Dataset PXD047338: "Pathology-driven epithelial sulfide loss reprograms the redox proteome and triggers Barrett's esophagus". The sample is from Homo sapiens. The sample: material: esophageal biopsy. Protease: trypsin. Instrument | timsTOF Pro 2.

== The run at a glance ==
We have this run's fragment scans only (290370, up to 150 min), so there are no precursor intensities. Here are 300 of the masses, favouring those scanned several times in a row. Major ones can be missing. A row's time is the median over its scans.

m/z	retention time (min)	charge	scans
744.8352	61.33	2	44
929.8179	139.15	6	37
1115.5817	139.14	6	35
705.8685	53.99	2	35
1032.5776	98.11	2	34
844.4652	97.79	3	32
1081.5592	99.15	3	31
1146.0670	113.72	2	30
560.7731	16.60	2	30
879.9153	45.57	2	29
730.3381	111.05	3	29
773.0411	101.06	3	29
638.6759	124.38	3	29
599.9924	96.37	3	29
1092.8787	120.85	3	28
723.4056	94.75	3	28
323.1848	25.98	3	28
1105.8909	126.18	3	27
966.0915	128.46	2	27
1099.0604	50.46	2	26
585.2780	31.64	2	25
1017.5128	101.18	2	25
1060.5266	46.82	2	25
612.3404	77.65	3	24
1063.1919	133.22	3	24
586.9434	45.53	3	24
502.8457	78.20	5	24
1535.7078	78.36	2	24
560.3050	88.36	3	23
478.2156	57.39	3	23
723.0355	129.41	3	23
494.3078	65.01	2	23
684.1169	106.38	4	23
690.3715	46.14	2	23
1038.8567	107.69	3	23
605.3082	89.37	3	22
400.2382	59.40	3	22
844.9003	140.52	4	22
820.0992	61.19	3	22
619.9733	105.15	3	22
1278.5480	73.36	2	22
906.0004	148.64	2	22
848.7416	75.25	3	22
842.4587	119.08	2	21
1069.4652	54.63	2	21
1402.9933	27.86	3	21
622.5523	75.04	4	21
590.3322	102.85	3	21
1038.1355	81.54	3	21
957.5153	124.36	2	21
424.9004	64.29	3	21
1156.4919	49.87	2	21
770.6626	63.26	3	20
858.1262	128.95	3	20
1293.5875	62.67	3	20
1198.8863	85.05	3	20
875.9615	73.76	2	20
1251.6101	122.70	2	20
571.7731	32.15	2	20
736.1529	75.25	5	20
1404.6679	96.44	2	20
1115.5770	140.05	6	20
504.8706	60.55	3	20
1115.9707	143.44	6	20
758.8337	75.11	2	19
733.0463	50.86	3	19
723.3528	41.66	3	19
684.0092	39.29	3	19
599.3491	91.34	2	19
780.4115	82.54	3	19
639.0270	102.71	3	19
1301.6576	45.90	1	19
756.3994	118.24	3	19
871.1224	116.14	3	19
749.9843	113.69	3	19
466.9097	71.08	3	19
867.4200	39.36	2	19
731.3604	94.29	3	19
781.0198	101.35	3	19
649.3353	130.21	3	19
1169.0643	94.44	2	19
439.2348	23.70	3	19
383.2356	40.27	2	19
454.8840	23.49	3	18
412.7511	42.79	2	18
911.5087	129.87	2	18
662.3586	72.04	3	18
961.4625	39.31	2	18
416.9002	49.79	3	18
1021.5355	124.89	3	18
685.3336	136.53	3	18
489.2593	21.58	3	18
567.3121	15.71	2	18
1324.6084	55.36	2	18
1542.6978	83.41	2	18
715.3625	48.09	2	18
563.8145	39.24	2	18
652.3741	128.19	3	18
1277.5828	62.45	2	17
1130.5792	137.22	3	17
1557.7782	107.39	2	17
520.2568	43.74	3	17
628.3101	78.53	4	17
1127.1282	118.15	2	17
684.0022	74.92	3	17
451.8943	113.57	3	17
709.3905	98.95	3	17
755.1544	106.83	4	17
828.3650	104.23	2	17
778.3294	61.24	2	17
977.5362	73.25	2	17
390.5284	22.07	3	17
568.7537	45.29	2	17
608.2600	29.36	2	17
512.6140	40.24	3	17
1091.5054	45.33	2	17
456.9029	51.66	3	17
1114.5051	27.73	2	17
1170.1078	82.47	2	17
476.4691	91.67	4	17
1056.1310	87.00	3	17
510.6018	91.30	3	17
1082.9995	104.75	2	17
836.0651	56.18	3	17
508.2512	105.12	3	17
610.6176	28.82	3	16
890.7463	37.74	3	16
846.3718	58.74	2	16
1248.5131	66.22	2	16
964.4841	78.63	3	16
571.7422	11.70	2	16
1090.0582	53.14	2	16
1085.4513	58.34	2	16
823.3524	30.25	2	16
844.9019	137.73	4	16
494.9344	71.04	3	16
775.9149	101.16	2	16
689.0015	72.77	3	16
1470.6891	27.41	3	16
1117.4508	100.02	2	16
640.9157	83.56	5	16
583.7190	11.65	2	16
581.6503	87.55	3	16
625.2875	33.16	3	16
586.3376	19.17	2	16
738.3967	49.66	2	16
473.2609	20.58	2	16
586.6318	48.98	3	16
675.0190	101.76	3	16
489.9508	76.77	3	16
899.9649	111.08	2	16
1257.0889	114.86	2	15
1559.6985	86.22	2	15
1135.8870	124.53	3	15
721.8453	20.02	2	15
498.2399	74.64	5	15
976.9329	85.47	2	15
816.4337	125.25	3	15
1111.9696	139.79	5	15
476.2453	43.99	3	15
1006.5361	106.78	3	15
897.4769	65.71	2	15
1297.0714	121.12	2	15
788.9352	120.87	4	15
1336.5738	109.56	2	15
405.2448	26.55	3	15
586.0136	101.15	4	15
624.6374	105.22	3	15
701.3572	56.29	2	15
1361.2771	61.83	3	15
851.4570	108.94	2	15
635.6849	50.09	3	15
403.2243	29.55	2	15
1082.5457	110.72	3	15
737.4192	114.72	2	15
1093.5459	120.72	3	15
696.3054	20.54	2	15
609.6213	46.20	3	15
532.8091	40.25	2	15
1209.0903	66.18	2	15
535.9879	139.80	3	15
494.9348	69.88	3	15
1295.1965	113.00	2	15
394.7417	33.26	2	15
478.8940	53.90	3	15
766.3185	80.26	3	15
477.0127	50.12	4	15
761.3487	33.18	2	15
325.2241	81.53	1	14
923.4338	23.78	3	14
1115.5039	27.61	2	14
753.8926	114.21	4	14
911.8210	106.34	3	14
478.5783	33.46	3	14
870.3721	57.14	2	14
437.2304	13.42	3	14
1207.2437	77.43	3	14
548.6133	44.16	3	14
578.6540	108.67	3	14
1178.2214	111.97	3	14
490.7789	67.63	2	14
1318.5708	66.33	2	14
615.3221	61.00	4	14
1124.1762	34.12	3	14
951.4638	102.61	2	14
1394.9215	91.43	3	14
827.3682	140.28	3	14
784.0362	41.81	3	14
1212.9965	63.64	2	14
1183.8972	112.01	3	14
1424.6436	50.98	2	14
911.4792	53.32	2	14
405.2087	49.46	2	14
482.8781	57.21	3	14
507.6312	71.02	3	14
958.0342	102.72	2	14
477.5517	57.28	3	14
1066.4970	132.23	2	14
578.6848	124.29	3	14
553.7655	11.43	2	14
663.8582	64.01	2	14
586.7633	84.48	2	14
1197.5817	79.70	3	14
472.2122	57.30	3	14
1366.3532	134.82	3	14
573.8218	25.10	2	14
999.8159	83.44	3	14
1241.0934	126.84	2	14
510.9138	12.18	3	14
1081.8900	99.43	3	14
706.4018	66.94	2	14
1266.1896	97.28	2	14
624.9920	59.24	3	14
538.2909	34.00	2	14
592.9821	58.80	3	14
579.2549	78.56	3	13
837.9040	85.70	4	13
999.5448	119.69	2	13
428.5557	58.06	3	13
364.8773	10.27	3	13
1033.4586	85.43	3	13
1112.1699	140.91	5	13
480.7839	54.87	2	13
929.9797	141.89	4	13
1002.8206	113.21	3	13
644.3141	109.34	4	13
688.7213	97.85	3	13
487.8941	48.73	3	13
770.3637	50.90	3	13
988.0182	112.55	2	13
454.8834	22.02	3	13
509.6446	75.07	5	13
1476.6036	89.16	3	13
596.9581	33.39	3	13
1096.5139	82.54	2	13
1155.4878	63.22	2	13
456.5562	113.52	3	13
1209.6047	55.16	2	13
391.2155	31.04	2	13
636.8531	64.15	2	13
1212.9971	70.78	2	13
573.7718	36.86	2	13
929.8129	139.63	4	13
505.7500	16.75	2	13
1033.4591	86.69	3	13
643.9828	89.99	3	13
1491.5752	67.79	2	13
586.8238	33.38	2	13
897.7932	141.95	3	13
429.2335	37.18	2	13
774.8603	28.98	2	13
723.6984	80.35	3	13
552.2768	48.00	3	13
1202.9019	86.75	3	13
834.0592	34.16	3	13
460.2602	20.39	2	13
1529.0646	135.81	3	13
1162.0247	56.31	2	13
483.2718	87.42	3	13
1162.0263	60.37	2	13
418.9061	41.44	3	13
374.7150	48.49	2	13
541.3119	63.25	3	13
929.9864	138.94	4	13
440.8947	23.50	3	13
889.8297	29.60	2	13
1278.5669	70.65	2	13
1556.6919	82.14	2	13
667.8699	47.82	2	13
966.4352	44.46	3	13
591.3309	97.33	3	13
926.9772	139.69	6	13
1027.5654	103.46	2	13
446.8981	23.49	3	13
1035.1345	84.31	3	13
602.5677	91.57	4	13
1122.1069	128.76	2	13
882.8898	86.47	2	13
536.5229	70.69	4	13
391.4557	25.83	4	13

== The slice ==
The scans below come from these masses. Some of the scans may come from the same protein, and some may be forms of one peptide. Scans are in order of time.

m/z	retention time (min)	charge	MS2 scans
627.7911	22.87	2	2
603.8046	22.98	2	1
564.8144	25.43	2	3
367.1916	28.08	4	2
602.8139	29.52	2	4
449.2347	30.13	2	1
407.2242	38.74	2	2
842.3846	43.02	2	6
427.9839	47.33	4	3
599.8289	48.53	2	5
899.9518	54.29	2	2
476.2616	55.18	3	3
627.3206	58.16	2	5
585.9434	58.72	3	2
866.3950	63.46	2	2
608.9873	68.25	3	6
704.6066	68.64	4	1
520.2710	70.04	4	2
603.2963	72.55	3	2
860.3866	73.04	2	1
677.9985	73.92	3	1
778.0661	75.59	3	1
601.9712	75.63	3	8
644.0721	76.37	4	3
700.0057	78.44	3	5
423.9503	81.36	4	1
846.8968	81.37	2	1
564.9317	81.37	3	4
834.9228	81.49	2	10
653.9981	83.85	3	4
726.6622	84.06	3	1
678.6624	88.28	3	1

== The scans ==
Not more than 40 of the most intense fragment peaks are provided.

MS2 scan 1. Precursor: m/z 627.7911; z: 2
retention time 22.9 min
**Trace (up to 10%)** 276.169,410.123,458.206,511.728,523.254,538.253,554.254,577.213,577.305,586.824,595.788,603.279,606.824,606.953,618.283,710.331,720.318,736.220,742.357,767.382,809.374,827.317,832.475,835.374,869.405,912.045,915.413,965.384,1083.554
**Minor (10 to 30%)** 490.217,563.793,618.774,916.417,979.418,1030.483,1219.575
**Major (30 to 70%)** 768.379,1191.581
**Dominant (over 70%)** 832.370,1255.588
Marked peaks: 832.37 (y6), 979.42 (y7 +M[Oxidation]), 554.25 (y8^2 +K), 276.17 (b2 +FK), 768.38 (y6-CH4SO), 915.41 (y7-CH4SO), 595.79 (parent-CH4SO^2), 618.77 (parent-H2O^2)
Shortlist:
#1 FKM[Oxidation]PEM[Oxidation]HFR	0.90
Protein: Neuroblast differentiation-associated protein AHNAK (AHNAK, Q09666)

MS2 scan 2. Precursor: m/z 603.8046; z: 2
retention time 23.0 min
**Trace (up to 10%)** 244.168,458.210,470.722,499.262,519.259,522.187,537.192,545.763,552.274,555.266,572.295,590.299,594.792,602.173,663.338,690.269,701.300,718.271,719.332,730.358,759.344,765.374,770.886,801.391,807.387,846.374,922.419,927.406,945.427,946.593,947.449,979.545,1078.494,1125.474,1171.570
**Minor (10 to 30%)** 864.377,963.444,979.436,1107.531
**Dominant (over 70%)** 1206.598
Marked peaks: 244.17 (y2 +PK), 807.39 (y7), 922.42 (y8 +D), 979.44 (y9 +G), 1107.53 (y10 +K), 864.38 (b8), 963.44 (b9 +V), 545.76 (y10-NH3^2), 759.34 (b7-H2O), 846.37 (b8-H2O), 945.43 (b9-H2O), 594.79 (parent-H2O^2), 1206.60 (parent)
Shortlist:
#1 VKGDM[Dioxidation]DVSVPK	0.85
#2 none of these	0.15
Protein: Neuroblast differentiation-associated protein AHNAK (AHNAK, Q09666)

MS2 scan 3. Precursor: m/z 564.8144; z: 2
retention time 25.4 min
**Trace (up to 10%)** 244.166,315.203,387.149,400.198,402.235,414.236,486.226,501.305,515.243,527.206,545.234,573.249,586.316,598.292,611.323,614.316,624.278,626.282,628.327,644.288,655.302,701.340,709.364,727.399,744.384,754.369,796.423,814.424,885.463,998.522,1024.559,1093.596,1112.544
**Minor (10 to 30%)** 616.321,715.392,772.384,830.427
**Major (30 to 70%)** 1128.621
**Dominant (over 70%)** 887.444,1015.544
Marked peaks: 244.17 (y2 +PK), 315.20 (y3 +A), 402.24 (y4 +S), 501.31 (y5 +V), 616.32 (y6 +D), 715.39 (y7 +V), 830.43 (y8 +D), 887.44 (y9 +G), 1015.54 (y10 +K), 414.24 (b4), 628.33 (b6 +VD), 727.40 (b7 +V), 814.42 (b8 +S), 885.46 (b9 +A), 998.52 (y10-NH3), 796.42 (b8-H2O), 1128.62 (parent), 387.15 (internal-GDVD)
Shortlist:
#1 IKGDVDVSAPK	0.99
Protein: Neuroblast differentiation-associated protein AHNAK (AHNAK, Q09666)

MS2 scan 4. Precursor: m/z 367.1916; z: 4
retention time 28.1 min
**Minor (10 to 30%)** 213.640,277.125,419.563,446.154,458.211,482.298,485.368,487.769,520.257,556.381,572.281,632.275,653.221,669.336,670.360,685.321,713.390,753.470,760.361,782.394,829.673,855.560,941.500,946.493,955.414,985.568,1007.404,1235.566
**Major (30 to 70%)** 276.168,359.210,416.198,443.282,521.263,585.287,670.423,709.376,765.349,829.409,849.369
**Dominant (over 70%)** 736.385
Marked peaks: 556.38 (y5), 670.42 (y6 +N), 946.49 (y8 +EM[Oxidation]), 276.17 (b2 +FK), 520.26 (b4 +M[Oxidation]P), 213.64 (y4-NH3^2), 632.28 (b5-NH3)
Shortlist:
#1 FKM[Oxidation]PEM[Oxidation]NIKAPK	0.90
Protein: Neuroblast differentiation-associated protein AHNAK (AHNAK, Q09666)

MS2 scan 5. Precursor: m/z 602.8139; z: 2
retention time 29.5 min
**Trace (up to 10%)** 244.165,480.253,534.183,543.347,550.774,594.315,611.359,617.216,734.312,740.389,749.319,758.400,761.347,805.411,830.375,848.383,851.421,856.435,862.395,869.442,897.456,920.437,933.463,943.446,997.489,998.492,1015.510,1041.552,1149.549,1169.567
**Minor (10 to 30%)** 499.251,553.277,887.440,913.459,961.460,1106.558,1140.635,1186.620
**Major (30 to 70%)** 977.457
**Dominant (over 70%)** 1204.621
Marked peaks: 244.17 (y2 +PK), 543.35 (y5 +VSL), 805.41 (y7 +M[Oxidation]D), 920.44 (y8 +D), 977.46 (y9 +G), 553.28 (y10^2 +K), 761.35 (b7), 848.38 (b8 +S), 961.46 (b9 +L), 856.44 (y8-CH4SO), 913.46 (y9-CH4SO), 1041.55 (y10-CH4SO), 830.38 (b8-H2O), 943.45 (b9-H2O), 933.46 (a9), 1204.62 (parent)
Shortlist:
#1 VKGDM[Oxidation]DVSLPK	0.99
Protein: Neuroblast differentiation-associated protein AHNAK (AHNAK, Q09666)

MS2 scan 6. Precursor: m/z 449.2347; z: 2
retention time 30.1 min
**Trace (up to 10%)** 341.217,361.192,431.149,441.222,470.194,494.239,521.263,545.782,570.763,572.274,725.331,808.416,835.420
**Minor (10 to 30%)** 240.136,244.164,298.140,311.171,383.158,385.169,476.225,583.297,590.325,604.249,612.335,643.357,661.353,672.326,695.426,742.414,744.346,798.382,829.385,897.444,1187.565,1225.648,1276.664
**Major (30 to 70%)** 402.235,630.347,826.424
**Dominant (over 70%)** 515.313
Marked peaks: 244.16 (y2 +PK), 402.24 (y4 +SA), 515.31 (y5 +I), 630.35 (y6 +D), 826.42 (y8 +N[Ammonia-loss]V), 383.16 (b4), 612.34 (y6-H2O), 808.42 (y8-H2O), 240.14 (a3)
Shortlist:
#1 AN[Ammonia-loss]VDISAPK	0.70
#2 none of these	0.30
Protein: Neuroblast differentiation-associated protein AHNAK (AHNAK, Q09666), if the peptide is right

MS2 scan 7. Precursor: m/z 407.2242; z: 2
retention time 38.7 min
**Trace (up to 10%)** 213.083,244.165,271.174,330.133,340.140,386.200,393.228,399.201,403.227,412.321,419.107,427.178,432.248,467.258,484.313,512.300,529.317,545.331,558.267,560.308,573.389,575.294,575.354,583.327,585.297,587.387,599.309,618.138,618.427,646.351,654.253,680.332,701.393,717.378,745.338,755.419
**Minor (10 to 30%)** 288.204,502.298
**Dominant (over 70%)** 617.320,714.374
Marked peaks: 288.20 (y2 +IR), 403.23 (y3 +D), 502.30 (y4 +V), 617.32 (y5 +D), 714.37 (y6 +P), 271.17 (y2-NH3), 386.20 (y3-NH3), 599.31 (y5-H2O), 427.18 (internal-PDVD)
Shortlist:
#1 VPDVDIR	0.99
Protein: Neuroblast differentiation-associated protein AHNAK (AHNAK, Q09666)

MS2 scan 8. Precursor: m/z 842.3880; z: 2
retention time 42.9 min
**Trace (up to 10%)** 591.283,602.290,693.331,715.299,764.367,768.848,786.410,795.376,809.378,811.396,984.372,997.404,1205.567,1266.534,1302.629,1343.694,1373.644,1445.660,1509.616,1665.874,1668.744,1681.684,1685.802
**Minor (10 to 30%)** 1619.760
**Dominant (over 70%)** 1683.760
Marked peaks: 1205.57 (y12), 1302.63 (y13 +P), 768.85 (y15^2 +SM[Oxidation]), 1266.53 (b12), 1683.76 (parent)
Shortlist:
#1 FSM[Oxidation]PGFKGEGPDGDVK	0.90
Protein: Neuroblast differentiation-associated protein AHNAK (AHNAK, Q09666)

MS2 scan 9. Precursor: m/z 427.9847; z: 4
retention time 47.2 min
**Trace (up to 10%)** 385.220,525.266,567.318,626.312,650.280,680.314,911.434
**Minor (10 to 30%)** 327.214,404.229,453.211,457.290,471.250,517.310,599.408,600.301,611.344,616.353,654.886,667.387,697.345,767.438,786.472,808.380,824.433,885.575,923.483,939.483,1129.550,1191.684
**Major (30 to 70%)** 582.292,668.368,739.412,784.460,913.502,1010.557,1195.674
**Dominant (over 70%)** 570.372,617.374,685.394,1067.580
Marked peaks: 685.39 (y6), 784.46 (y7 +V), 913.50 (y8 +E), 1010.56 (y9 +P), 1067.58 (y10 +G), 1195.67 (y11 +K), 654.89 (y12^2 +L), 667.39 (y6-H2O), 668.37 (y6-NH3), 767.44 (y7-NH3)
Shortlist:
#1 VEGDLKGPEVDIK[Formyl]GPK	0.30
#2 VEGDLKGPEVDLK[Formyl]GPK	0.30
#3 VEGDLKGPEVDIKGPK[Formyl]	0.10
#4 none of these	0.30
Protein: Neuroblast differentiation-associated protein AHNAK (AHNAK, Q09666), if the peptide is right

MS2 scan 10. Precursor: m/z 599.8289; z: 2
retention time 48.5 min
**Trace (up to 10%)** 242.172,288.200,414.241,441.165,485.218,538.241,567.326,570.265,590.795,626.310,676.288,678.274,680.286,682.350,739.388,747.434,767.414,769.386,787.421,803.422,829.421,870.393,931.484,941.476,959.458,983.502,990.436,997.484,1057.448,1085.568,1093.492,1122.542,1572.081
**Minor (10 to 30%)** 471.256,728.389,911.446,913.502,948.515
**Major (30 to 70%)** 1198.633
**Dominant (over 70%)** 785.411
Marked peaks: 288.20 (y2 +IR), 728.39 (y6), 785.41 (y7 +G), 913.50 (y8 +K), 414.24 (b4), 471.26 (b5 +G), 911.45 (b9), 767.41 (y7-H2O), 1198.63 (parent)
Shortlist:
#1 GDLKGPEVDIR	0.60
#2 none of these	0.40
Protein: Neuroblast differentiation-associated protein AHNAK (AHNAK, Q09666), if the peptide is right

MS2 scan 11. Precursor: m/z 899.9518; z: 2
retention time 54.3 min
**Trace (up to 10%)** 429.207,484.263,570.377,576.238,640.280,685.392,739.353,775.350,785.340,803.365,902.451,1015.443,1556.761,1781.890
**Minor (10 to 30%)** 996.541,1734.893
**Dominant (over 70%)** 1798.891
Marked peaks: 570.38 (y5), 685.39 (y6 +D), 996.54 (y9 +PDV), 1556.76 (y14), 576.24 (b5), 803.37 (b7 +QV), 1015.44 (b9 +PD), 785.34 (b7-H2O)
Shortlist:
#1 IEGEM[Oxidation]QVPDVDIRGPK	0.90
Protein: Neuroblast differentiation-associated protein AHNAK (AHNAK, Q09666)

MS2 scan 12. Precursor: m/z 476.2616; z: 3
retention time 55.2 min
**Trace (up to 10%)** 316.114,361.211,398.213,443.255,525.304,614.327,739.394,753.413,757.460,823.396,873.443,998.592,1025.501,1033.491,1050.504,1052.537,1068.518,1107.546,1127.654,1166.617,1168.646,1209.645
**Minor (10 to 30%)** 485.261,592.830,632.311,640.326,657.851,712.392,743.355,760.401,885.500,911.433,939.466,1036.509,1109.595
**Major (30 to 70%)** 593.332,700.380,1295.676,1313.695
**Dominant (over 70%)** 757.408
Marked peaks: 361.21 (y3 +DVK), 700.38 (y6 +PEL), 757.41 (y7 +G), 885.50 (y8 +K), 443.26 (y8^2), 998.59 (y9 +L), 592.83 (y11^2 +GE), 1313.70 (y12 +E), 739.39 (y7-H2O), 1295.68 (y12-H2O), 316.11 (internal-EGE)
Shortlist:
#1 LEGELKGPELDVK	0.99
Protein: Neuroblast differentiation-associated protein AHNAK (AHNAK, Q09666)

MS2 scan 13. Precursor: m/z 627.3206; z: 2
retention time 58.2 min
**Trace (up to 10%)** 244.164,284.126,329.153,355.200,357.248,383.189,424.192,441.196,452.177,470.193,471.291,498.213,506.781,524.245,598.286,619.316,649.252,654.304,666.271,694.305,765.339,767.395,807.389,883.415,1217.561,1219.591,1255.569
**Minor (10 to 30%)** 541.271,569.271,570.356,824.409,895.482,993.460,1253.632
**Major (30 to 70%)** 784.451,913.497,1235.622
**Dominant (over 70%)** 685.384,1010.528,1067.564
Marked peaks: 244.16 (y2 +PK), 357.25 (y3 +L), 471.29 (y4 +N), 570.36 (y5 +V), 685.38 (y6 +D), 784.45 (y7 +V), 913.50 (y8 +E), 1067.56 (y10 +GP), 470.19 (b5), 895.48 (y8-H2O), 452.18 (b5-H2O), 666.27 (b7-H2O), 765.34 (b8-H2O), 993.46 (b10-NH3), 1253.63 (parent), 383.19 (internal-GPEV), 441.20 (internal-PEVD), 654.30 (internal-PEVDVN)
Shortlist:
#1 GEGPEVDVNLPK	0.99
Protein: Neuroblast differentiation-associated protein AHNAK (AHNAK, Q09666)

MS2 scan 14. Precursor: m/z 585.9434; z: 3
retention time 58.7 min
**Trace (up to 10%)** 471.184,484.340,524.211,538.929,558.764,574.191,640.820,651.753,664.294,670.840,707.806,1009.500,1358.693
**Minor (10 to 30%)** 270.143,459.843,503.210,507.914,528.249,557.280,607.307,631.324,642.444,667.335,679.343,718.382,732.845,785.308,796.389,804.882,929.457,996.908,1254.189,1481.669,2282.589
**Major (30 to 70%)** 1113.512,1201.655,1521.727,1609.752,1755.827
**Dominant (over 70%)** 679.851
Marked peaks: 929.46 (y9), 631.32 (y12^2 +GFK), 1358.69 (y13 +P), 679.85 (y13^2), 1521.73 (y14 +M[Dioxidation]), 507.91 (y14^3), 804.88 (y15^2 +S), 670.84 (y13-H2O^2), 1755.83 (parent)
Shortlist:
#1 FSM[Dioxidation]PGFKGEGPEVDVK	0.40
#2 none of these	0.60
Protein: Neuroblast differentiation-associated protein AHNAK (AHNAK, Q09666), if the peptide is right

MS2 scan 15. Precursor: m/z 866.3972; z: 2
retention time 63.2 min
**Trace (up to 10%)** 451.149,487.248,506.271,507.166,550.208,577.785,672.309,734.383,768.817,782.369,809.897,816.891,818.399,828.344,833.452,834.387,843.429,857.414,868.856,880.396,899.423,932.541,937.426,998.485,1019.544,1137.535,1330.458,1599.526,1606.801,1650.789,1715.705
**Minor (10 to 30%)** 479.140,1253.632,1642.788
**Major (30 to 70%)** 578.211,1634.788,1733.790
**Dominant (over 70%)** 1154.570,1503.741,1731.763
Marked peaks: 487.25 (y5), 843.43 (y8 +NIE), 1154.57 (y11 +PDV), 577.79 (y11^2), 1253.63 (y12 +V), 479.14 (b4), 578.21 (b5 +V), 1137.54 (y11-NH3), 451.15 (a4), 1731.76 (parent)
Shortlist:
#1 M[Dioxidation]DAEVPDVNIEGPDAK	0.40
#2 none of these	0.60
Protein: Neuroblast differentiation-associated protein AHNAK (AHNAK, Q09666), if the peptide is right

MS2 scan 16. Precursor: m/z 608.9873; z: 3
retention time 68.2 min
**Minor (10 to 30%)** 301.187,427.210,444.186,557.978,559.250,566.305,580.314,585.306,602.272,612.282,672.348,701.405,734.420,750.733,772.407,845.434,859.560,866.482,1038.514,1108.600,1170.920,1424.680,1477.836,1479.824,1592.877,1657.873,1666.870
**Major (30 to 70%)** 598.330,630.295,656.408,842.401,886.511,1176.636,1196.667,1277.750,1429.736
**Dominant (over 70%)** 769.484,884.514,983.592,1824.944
Marked peaks: 301.19 (y3 +GPK), 656.41 (y6 +NLK), 769.48 (y7 +L), 884.51 (y8 +D), 983.59 (y9 +V), 598.33 (y11^2 +PD), 1429.74 (y13 +SM[Oxidation]), 585.31 (y16^3 +PNI), 630.30 (b6), 612.28 (b6-H2O), 1824.94 (parent), 559.25 (internal-PNISM[Oxidation])
Shortlist:
#1 APNISM[Oxidation]PDVDLNLKGPK	0.40
#2 none of these	0.60
Protein: Neuroblast differentiation-associated protein AHNAK (AHNAK, Q09666), if the peptide is right

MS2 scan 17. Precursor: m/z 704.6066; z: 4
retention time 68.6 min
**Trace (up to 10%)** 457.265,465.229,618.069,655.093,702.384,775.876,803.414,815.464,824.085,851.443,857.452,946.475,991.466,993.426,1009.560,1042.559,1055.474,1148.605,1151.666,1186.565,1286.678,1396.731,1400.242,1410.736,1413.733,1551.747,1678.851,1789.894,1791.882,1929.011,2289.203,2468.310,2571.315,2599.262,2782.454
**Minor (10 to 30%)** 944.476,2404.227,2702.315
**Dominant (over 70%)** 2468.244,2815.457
Marked peaks: 1055.47 (y9), 775.88 (y14^2), 1678.85 (y15 +K), 1929.01 (y17 +HL), 2468.24 (y22), 2702.32 (y24 +SM[Oxidation])
Shortlist:
#1 ISM[Oxidation]PDVDLHLKGPNVKGEYDVTM[Oxidation]PK	0.90
Protein: Neuroblast differentiation-associated protein AHNAK (AHNAK, Q09666)

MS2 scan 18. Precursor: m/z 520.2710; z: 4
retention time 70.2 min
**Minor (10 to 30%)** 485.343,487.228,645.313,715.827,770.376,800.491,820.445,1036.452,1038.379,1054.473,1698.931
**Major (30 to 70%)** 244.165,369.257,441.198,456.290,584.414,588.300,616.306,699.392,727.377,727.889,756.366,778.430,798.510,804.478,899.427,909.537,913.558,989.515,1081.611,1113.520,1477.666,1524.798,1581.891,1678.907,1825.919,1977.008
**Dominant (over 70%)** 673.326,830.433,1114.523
Marked peaks: 244.17 (y2 +PK), 485.34 (y4 +KL), 584.41 (y5 +V), 798.51 (y7 +VD), 1081.61 (y10 +GPE), 1054.47 (b10), 909.54 (y8-H2O), 1678.91 (y16-H2O), 1036.45 (b10-H2O), 441.20 (internal-PEVD), 616.31 (internal-PGFKGE)
Shortlist:
#1 FSM[Oxidation]PGFKGEGPEVDVKLPK	0.90
Protein: Neuroblast differentiation-associated protein AHNAK (AHNAK, Q09666)

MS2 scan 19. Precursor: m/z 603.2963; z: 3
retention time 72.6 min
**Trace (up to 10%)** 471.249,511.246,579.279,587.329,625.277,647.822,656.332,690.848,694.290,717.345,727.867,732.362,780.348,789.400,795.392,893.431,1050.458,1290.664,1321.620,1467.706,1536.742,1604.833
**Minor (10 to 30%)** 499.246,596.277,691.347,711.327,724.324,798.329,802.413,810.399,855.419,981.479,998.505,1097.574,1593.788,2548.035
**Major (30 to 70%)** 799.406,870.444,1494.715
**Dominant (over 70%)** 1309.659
Marked peaks: 587.33 (y4), 799.41 (y6 +PD), 870.44 (y7 +A), 998.51 (y8 +Q), 1097.57 (y9 +V), 1309.66 (y11 +PD), 690.85 (y12^2 +A), 1494.72 (y13 +N), 1593.79 (y14 +V), 499.25 (b5), 711.33 (b7 +PD), 810.40 (b8 +V), 981.48 (y8-NH3), 579.28 (b6-NH3), 511.25 (internal-PDVQA)
Shortlist:
#1 VDVNAPDVQAPDW[Trp->Kynurenin]HLK	0.80
#2 none of these	0.20
Protein: Neuroblast differentiation-associated protein AHNAK (AHNAK, Q09666), if the peptide is right

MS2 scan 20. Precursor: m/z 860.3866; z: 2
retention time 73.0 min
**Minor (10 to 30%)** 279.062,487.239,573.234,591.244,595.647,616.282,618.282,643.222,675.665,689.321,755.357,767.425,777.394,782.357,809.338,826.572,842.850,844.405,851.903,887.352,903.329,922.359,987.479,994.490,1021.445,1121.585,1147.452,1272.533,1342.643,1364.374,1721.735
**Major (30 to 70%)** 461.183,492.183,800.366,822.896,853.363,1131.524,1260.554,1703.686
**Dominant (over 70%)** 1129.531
Marked peaks: 616.28 (y6), 844.41 (y8 +DI), 1129.53 (y11 +GDI), 1342.64 (y13 +NV), 279.06 (b2 +M[Dioxidation]D), 492.18 (b4 +VN), 591.24 (b5 +V), 573.23 (b5-H2O), 1272.53 (b12-H2O)
Shortlist:
#1 M[Dioxidation]DVNVGDIDIEGPEGK	0.40
#2 none of these	0.60
Protein: Neuroblast differentiation-associated protein AHNAK (AHNAK, Q09666), if the peptide is right

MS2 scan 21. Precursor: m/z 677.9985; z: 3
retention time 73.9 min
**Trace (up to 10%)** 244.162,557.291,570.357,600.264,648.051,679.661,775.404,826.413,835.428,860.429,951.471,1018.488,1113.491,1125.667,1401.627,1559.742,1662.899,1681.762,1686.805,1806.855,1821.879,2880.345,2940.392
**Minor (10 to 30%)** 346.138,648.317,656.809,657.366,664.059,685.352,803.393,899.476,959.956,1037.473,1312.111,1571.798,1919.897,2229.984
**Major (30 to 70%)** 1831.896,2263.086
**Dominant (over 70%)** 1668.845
Marked peaks: 244.16 (y2 +PK), 570.36 (y5 +VNL), 899.48 (y8 +DVD), 1571.80 (y15), 1668.85 (y16 +P), 959.96 (y18^2 +SM[Dioxidation]), 826.41 (y16-NH3^2), 346.14 (b3-H2O)
Shortlist:
#1 ISM[Dioxidation]PGFKGEGPDVDVNLPK	0.40
#2 none of these	0.60
Protein: Neuroblast differentiation-associated protein AHNAK (AHNAK, Q09666), if the peptide is right

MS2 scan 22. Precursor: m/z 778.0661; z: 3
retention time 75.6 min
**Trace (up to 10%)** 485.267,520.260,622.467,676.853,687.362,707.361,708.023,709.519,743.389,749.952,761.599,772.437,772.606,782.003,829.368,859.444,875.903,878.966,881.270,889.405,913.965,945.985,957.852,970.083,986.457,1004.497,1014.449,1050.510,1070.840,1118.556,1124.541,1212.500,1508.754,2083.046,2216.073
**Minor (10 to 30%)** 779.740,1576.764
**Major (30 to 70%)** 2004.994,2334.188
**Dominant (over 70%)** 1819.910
Marked peaks: 676.85 (y11^2), 1508.75 (y13 +GV), 1819.91 (y16 +PDV), 945.99 (y17^2 +A), 2004.99 (y18 +N), 2216.07 (y20-NH3)
Shortlist:
#1 VDINAPDVGVQGPDWHLKM[Oxidation]PK	0.90
Protein: Neuroblast differentiation-associated protein AHNAK (AHNAK, Q09666)

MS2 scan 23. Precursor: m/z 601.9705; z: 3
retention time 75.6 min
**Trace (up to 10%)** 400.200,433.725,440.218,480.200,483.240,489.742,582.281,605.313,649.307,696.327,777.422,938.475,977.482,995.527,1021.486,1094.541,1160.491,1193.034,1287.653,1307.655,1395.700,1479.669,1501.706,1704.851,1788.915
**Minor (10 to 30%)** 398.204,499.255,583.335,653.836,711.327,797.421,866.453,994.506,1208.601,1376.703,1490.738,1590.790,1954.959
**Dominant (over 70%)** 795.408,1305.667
Marked peaks: 583.34 (y4), 795.41 (y6 +PD), 398.20 (y6^2), 866.45 (y7 +A), 433.73 (y7^2), 994.51 (y8 +Q), 1208.60 (y10 +DV), 1305.67 (y11 +P), 1376.70 (y12 +A), 1490.74 (y13 +N), 1704.85 (y15 +DV), 499.26 (b5), 711.33 (b7 +PD), 938.48 (b9 +VQ), 977.48 (y8-NH3), 1287.65 (y11-H2O), 649.31 (internal-PDWHL)
Shortlist:
#1 VDVNAPDVQAPDWHLK	0.99
Protein: Neuroblast differentiation-associated protein AHNAK (AHNAK, Q09666)

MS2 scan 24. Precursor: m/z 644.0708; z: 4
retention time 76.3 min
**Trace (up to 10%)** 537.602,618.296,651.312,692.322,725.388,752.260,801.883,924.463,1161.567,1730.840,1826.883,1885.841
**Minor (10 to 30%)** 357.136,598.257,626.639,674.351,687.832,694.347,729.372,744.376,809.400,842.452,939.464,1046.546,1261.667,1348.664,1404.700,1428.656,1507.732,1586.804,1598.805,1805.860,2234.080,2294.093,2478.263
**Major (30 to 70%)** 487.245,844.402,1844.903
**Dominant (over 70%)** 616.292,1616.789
Marked peaks: 487.25 (y5), 616.29 (y6 +E), 729.37 (y7 +I), 844.40 (y8 +D), 1046.55 (b10), 1161.57 (b11 +D), 674.35 (b13^2 +VS), 1404.70 (b14 +G), 1616.79 (b16 +PD), 1844.90 (b18 +ID), 939.46 (y9-H2O), 694.35 (b14-NH3^2), 1598.81 (b16-H2O), 1826.88 (b18-H2O), 357.14 (internal-SGPD)
Shortlist:
#1 LEGDLKGPHVDVSGPDIDIEGPEGK	0.90
Protein: Neuroblast differentiation-associated protein AHNAK (AHNAK, Q09666)

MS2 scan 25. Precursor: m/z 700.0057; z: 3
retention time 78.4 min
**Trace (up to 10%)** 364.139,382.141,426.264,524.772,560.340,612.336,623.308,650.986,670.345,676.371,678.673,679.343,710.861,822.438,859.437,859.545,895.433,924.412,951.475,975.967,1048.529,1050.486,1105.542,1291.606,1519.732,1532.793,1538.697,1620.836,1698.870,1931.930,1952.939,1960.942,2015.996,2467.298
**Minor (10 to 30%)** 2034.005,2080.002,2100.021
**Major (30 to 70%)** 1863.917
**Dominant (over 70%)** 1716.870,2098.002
Marked peaks: 560.34 (y5), 822.44 (y7 +FD), 951.48 (y8 +E), 1048.53 (y9 +P), 524.77 (y9^2), 1105.54 (y10 +G), 1291.61 (y12 +GE), 1532.79 (y14 +LK), 1716.87 (y16 +PS), 1863.92 (y17 +M[Oxidation]), 975.97 (y18^2 +S), 650.99 (y18^3), 382.14 (b3 +FSM[Oxidation]), 1050.49 (b10), 1538.70 (b14), 1698.87 (y16-H2O), 364.14 (b3-H2O), 924.41 (b17-NH3^2), 678.67 (parent-CH4SO^3), 2098.00 (parent), 612.34 (internal-PSLKGE)
Shortlist:
#1 FSM[Oxidation]PSLKGEGPEFDVNLSK	0.99
Protein: Neuroblast differentiation-associated protein AHNAK (AHNAK, Q09666)

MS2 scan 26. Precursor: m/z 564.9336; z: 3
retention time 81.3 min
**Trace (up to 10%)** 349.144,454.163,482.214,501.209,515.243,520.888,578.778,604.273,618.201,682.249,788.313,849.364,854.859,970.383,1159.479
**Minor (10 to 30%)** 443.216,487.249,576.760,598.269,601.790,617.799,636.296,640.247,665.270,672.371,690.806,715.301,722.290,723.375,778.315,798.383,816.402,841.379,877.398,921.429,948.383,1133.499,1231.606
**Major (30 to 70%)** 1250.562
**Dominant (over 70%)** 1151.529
Marked peaks: 487.25 (y5), 816.40 (y8 +SLE), 1151.53 (y11 +PD[Cation:Al]V), 1250.56 (y12 +V), 443.22 (b4), 778.32 (b7 +VPD[Cation:Al]), 877.40 (b8 +V), 1133.50 (y11-H2O), 665.27 (internal-PD[Cation:Al]VSLE)
Shortlist:
#1 VDVEVPDVSLEGPEGK + an aluminium ion in place of three protons (+23.958 Da) (site open)	0.40
#2 none of these	0.60
Protein: Neuroblast differentiation-associated protein AHNAK (AHNAK, Q09666), if the peptide is right

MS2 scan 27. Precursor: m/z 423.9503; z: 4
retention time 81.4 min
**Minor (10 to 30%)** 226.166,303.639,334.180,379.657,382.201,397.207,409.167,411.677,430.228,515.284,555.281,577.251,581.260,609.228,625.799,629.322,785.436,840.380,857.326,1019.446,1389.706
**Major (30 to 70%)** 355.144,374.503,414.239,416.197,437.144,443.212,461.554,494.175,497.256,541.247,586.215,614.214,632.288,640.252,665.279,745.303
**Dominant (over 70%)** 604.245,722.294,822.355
Marked peaks: 430.23 (y4), 640.25 (y6 +E[Cation:Al]G), 840.38 (y8 +SL), 625.80 (y12^2), 443.21 (b4), 822.36 (y8-H2O), 411.68 (y8-H2O^2)
Shortlist:
#1 VDVEVPDVSLEGPEGK and an aluminium ion in place of three protons (+23.958 Da), position not fixed by the fragments	0.40
#2 none of these	0.60
Protein: Neuroblast differentiation-associated protein AHNAK (AHNAK, Q09666), if the peptide is right

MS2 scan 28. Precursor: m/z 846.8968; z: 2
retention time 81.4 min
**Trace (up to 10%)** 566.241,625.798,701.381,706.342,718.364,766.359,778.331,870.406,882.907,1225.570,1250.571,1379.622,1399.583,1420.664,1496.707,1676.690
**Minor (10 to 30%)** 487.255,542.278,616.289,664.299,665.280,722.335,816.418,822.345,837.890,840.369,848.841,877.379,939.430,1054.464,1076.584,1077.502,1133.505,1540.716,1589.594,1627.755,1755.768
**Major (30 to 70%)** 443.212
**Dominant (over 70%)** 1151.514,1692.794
Marked peaks: 487.26 (y5), 616.29 (y6 +E), 816.42 (y8 +SL), 1054.46 (y10 +D[Cation:Al]V), 1151.51 (y11 +P), 1250.57 (y12 +V), 625.80 (y12^2), 1379.62 (y13 +E), 443.21 (b4), 542.28 (b5 +V), 778.33 (b7 +PD[Cation:Al]), 877.38 (b8 +V), 1077.50 (b10 +SL), 1133.51 (y11-H2O), 837.89 (parent-H2O^2), 1692.79 (parent)
Shortlist:
#1 VDVEVPDVSLEGPEGK with an aluminium ion in place of three protons (+23.958 Da) (unlocalised)	0.90
Protein: Neuroblast differentiation-associated protein AHNAK (AHNAK, Q09666)

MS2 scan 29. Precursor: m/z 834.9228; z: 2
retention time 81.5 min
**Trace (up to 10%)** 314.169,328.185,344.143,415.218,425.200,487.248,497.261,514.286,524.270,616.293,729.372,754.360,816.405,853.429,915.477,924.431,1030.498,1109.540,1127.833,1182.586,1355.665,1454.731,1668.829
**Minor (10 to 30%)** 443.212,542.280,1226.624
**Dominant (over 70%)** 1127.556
Against scan 28, this peptide measures about 23.95 Da lighter. Recurring here: that scan's b4, b5, y5, y6 and y8. Shifted by that mass: that scan's b8 to 853.43, y10 to 1030.50, y11 to 1127.56, y12 to 1226.62, y13 to 1355.67.
Marked peaks: 487.25 (y5), 616.29 (y6 +E), 729.37 (y7 +L), 816.41 (y8 +S), 915.48 (y9 +V), 1030.50 (y10 +D), 1127.56 (y11 +P), 1226.62 (y12 +V), 1355.67 (y13 +E), 1454.73 (y14 +V), 314.17 (b3 +VDV), 443.21 (b4 +E), 542.28 (b5 +V), 754.36 (b7 +PD), 853.43 (b8 +V), 1182.59 (b11 +SLE), 1109.54 (y11-H2O), 425.20 (b4-H2O), 524.27 (b5-H2O), 415.22 (a4), 514.29 (a5), 1668.83 (parent), 328.19 (internal-VEV), 344.14 (internal-DVE)
Shortlist:
#1 VDVEVPDVSLEGPEGK	0.99
Protein: Neuroblast differentiation-associated protein AHNAK (AHNAK, Q09666)

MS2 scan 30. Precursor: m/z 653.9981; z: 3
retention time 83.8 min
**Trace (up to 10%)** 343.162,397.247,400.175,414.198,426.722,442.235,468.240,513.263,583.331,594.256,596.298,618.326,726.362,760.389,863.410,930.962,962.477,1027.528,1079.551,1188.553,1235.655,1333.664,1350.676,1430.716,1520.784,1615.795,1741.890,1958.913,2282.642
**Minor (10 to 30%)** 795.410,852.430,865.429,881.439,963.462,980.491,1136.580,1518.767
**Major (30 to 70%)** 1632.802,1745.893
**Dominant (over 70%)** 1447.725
Marked peaks: 583.33 (y4), 795.41 (y6 +PD), 852.43 (y7 +G), 426.72 (y7^2), 1079.55 (y9 +VQ), 1136.58 (y10 +G), 1235.66 (y11 +V), 618.33 (y11^2), 1350.68 (y12 +D), 1447.73 (y13 +P), 1518.77 (y14 +A), 1632.80 (y15 +N), 1745.89 (y16 +I), 930.96 (y17^2 +D), 442.24 (b4), 513.26 (b5 +A), 881.44 (b9), 980.49 (b10 +V), 1333.66 (y12-NH3), 1430.72 (y13-NH3), 1615.80 (y15-NH3), 863.41 (b9-H2O), 962.48 (b10-H2O), 963.46 (b10-NH3), 343.16 (internal-DIN), 414.20 (internal-DINA), 468.24 (internal-PDVGV), 596.30 (internal-PDVGVQ)
Shortlist:
#1 VDINAPDVGVQGPDWHLK	0.99
Protein: Neuroblast differentiation-associated protein AHNAK (AHNAK, Q09666)

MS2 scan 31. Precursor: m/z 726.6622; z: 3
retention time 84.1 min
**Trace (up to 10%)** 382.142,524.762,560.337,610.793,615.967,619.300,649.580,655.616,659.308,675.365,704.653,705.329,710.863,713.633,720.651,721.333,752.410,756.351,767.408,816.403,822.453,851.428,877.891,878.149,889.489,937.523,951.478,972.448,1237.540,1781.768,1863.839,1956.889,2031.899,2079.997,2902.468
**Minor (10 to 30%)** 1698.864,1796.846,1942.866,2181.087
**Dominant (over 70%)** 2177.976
Against scan 25, this peptide measures about 79.97 Da heavier. Recurring here: that scan's b3, y5, y8 and y9^2. Moved by the same mass: scan 25's y16 to 1796.85.
Marked peaks: 560.34 (y5), 675.37 (y6 +D), 951.48 (y8 +EF), 524.76 (y9^2 +P), 1796.85 (y16), 972.45 (y17^2 +M[Oxidation]), 382.14 (b3 +FSM[Oxidation]), 2031.90 (b18), 1698.86 (y16-H3PO4), 705.33 (parent-CH4SO^3), 720.65 (parent-H2O^3), 2177.98 (parent)
Shortlist:
#1 FSM[Oxidation]PS[Phospho]LKGEGPEFDVNLSK	0.80
#2 none of these	0.20
Protein: Neuroblast differentiation-associated protein AHNAK (AHNAK, Q09666), if the peptide is right

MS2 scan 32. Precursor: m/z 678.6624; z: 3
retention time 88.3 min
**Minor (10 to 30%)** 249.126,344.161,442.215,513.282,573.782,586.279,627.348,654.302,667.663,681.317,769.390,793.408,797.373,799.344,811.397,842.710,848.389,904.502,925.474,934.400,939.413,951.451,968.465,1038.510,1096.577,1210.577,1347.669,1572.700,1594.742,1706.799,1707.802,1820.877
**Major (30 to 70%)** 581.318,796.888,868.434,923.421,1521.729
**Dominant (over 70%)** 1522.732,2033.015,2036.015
Marked peaks: 811.40 (y6), 868.43 (y7 +G), 1210.58 (y10 +DVQ), 1521.73 (y13 +PDV), 796.89 (y14^2 +A), 1706.80 (y15 +N), 1038.51 (b10), 581.32 (y4-H2O), 793.41 (y6-H2O), 1522.73 (y13 M+1), 1707.80 (y15 M+1)
Shortlist:
#1 VDINAPDVDVQGPDW[Oxidation]HLK	0.30
#2 VDINAPDVDVQGP[Oxidation]DWHLK	0.05
#3 none of these	0.65
These differ only in where the modification sits.
Protein: Neuroblast differentiation-associated protein AHNAK (AHNAK, Q09666), if the peptide is right

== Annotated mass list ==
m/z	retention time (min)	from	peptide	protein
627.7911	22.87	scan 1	FKM[Oxidation]PEM[Oxidation]HFR	AHNAK
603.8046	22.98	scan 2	VKGDM[Dioxidation]DVSVPK	AHNAK
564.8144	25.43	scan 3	IKGDVDVSAPK	AHNAK
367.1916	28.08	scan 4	FKM[Oxidation]PEM[Oxidation]NIKAPK	AHNAK
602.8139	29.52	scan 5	VKGDM[Oxidation]DVSLPK	AHNAK
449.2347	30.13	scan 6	AN[Ammonia-loss]VDISAPK (uncertain)	AHNAK, if the peptide is right
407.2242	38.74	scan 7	VPDVDIR	AHNAK
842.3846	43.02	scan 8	FSM[Oxidation]PGFKGEGPDGDVK	AHNAK
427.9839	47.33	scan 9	VEGDLKGPEVDIK[Formyl]GPK (only a guess)	AHNAK, if the peptide is right
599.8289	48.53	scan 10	GDLKGPEVDIR (uncertain)	AHNAK, if the peptide is right
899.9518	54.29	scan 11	IEGEM[Oxidation]QVPDVDIRGPK	AHNAK
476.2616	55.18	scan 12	LEGELKGPELDVK	AHNAK
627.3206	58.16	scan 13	GEGPEVDVNLPK	AHNAK
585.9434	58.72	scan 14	FSM[Dioxidation]PGFKGEGPEVDVK (only a guess)	AHNAK, if the peptide is right
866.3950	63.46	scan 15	M[Dioxidation]DAEVPDVNIEGPDAK (only a guess)	AHNAK, if the peptide is right
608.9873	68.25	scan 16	APNISM[Oxidation]PDVDLNLKGPK (only a guess)	AHNAK, if the peptide is right
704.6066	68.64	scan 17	ISM[Oxidation]PDVDLHLKGPNVKGEYDVTM[Oxidation]PK	AHNAK
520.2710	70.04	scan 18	FSM[Oxidation]PGFKGEGPEVDVKLPK	AHNAK
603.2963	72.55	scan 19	VDVNAPDVQAPDW[Trp->Kynurenin]HLK (uncertain)	AHNAK, if the peptide is right
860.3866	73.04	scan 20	M[Dioxidation]DVNVGDIDIEGPEGK (only a guess)	AHNAK, if the peptide is right
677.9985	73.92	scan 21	ISM[Dioxidation]PGFKGEGPDVDVNLPK (only a guess)	AHNAK, if the peptide is right
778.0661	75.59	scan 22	VDINAPDVGVQGPDWHLKM[Oxidation]PK	AHNAK
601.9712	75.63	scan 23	VDVNAPDVQAPDWHLK	AHNAK
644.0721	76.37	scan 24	LEGDLKGPHVDVSGPDIDIEGPEGK	AHNAK
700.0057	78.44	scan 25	FSM[Oxidation]PSLKGEGPEFDVNLSK	AHNAK
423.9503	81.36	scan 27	VDVEVPDVSLEGPEGK and an aluminium ion in place of three protons (+23.958 Da), position not fixed by the fragments (only a guess)	AHNAK, if the peptide is right
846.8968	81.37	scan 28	VDVEVPDVSLEGPEGK and an aluminium ion in place of three protons (+23.958 Da), position not fixed by the fragments	AHNAK
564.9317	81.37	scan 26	VDVEVPDVSLEGPEGK with an aluminium ion in place of three protons (+23.958 Da); the site is not settled (only a guess)	AHNAK, if the peptide is right
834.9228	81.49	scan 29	VDVEVPDVSLEGPEGK	AHNAK
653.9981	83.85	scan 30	VDINAPDVGVQGPDWHLK	AHNAK
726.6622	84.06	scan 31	FSM[Oxidation]PS[Phospho]LKGEGPEFDVNLSK (uncertain)	AHNAK, if the peptide is right
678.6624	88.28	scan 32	VDINAPDVDVQGPDW[Oxidation]HLK (only a guess)	AHNAK, if the peptide is right

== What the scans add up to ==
- Scans 1, 2, 3, 4, 5, 7, 8, 11, 12, 13, 17, 18, 22, 23, 24, 25, 28, 29 and 30: 18 peptides of Neuroblast differentiation-associated protein AHNAK (AHNAK, Q09666). These scans cover residues 818-842, 934-945, 1006-1024, 1055-1063, 1092-1107, 1141-1152, 1290-1305, 1390-1408, 1667-1677, 2326-2349, 2411-2435, 2494-2509, 2620-2640, 2646-2661 and 3105-3115 of its 5890 residues. Scans 6, 9, 10, 14, 15, 16, 19, 20, 21, 26, 27, 31 and 32 may belong here too.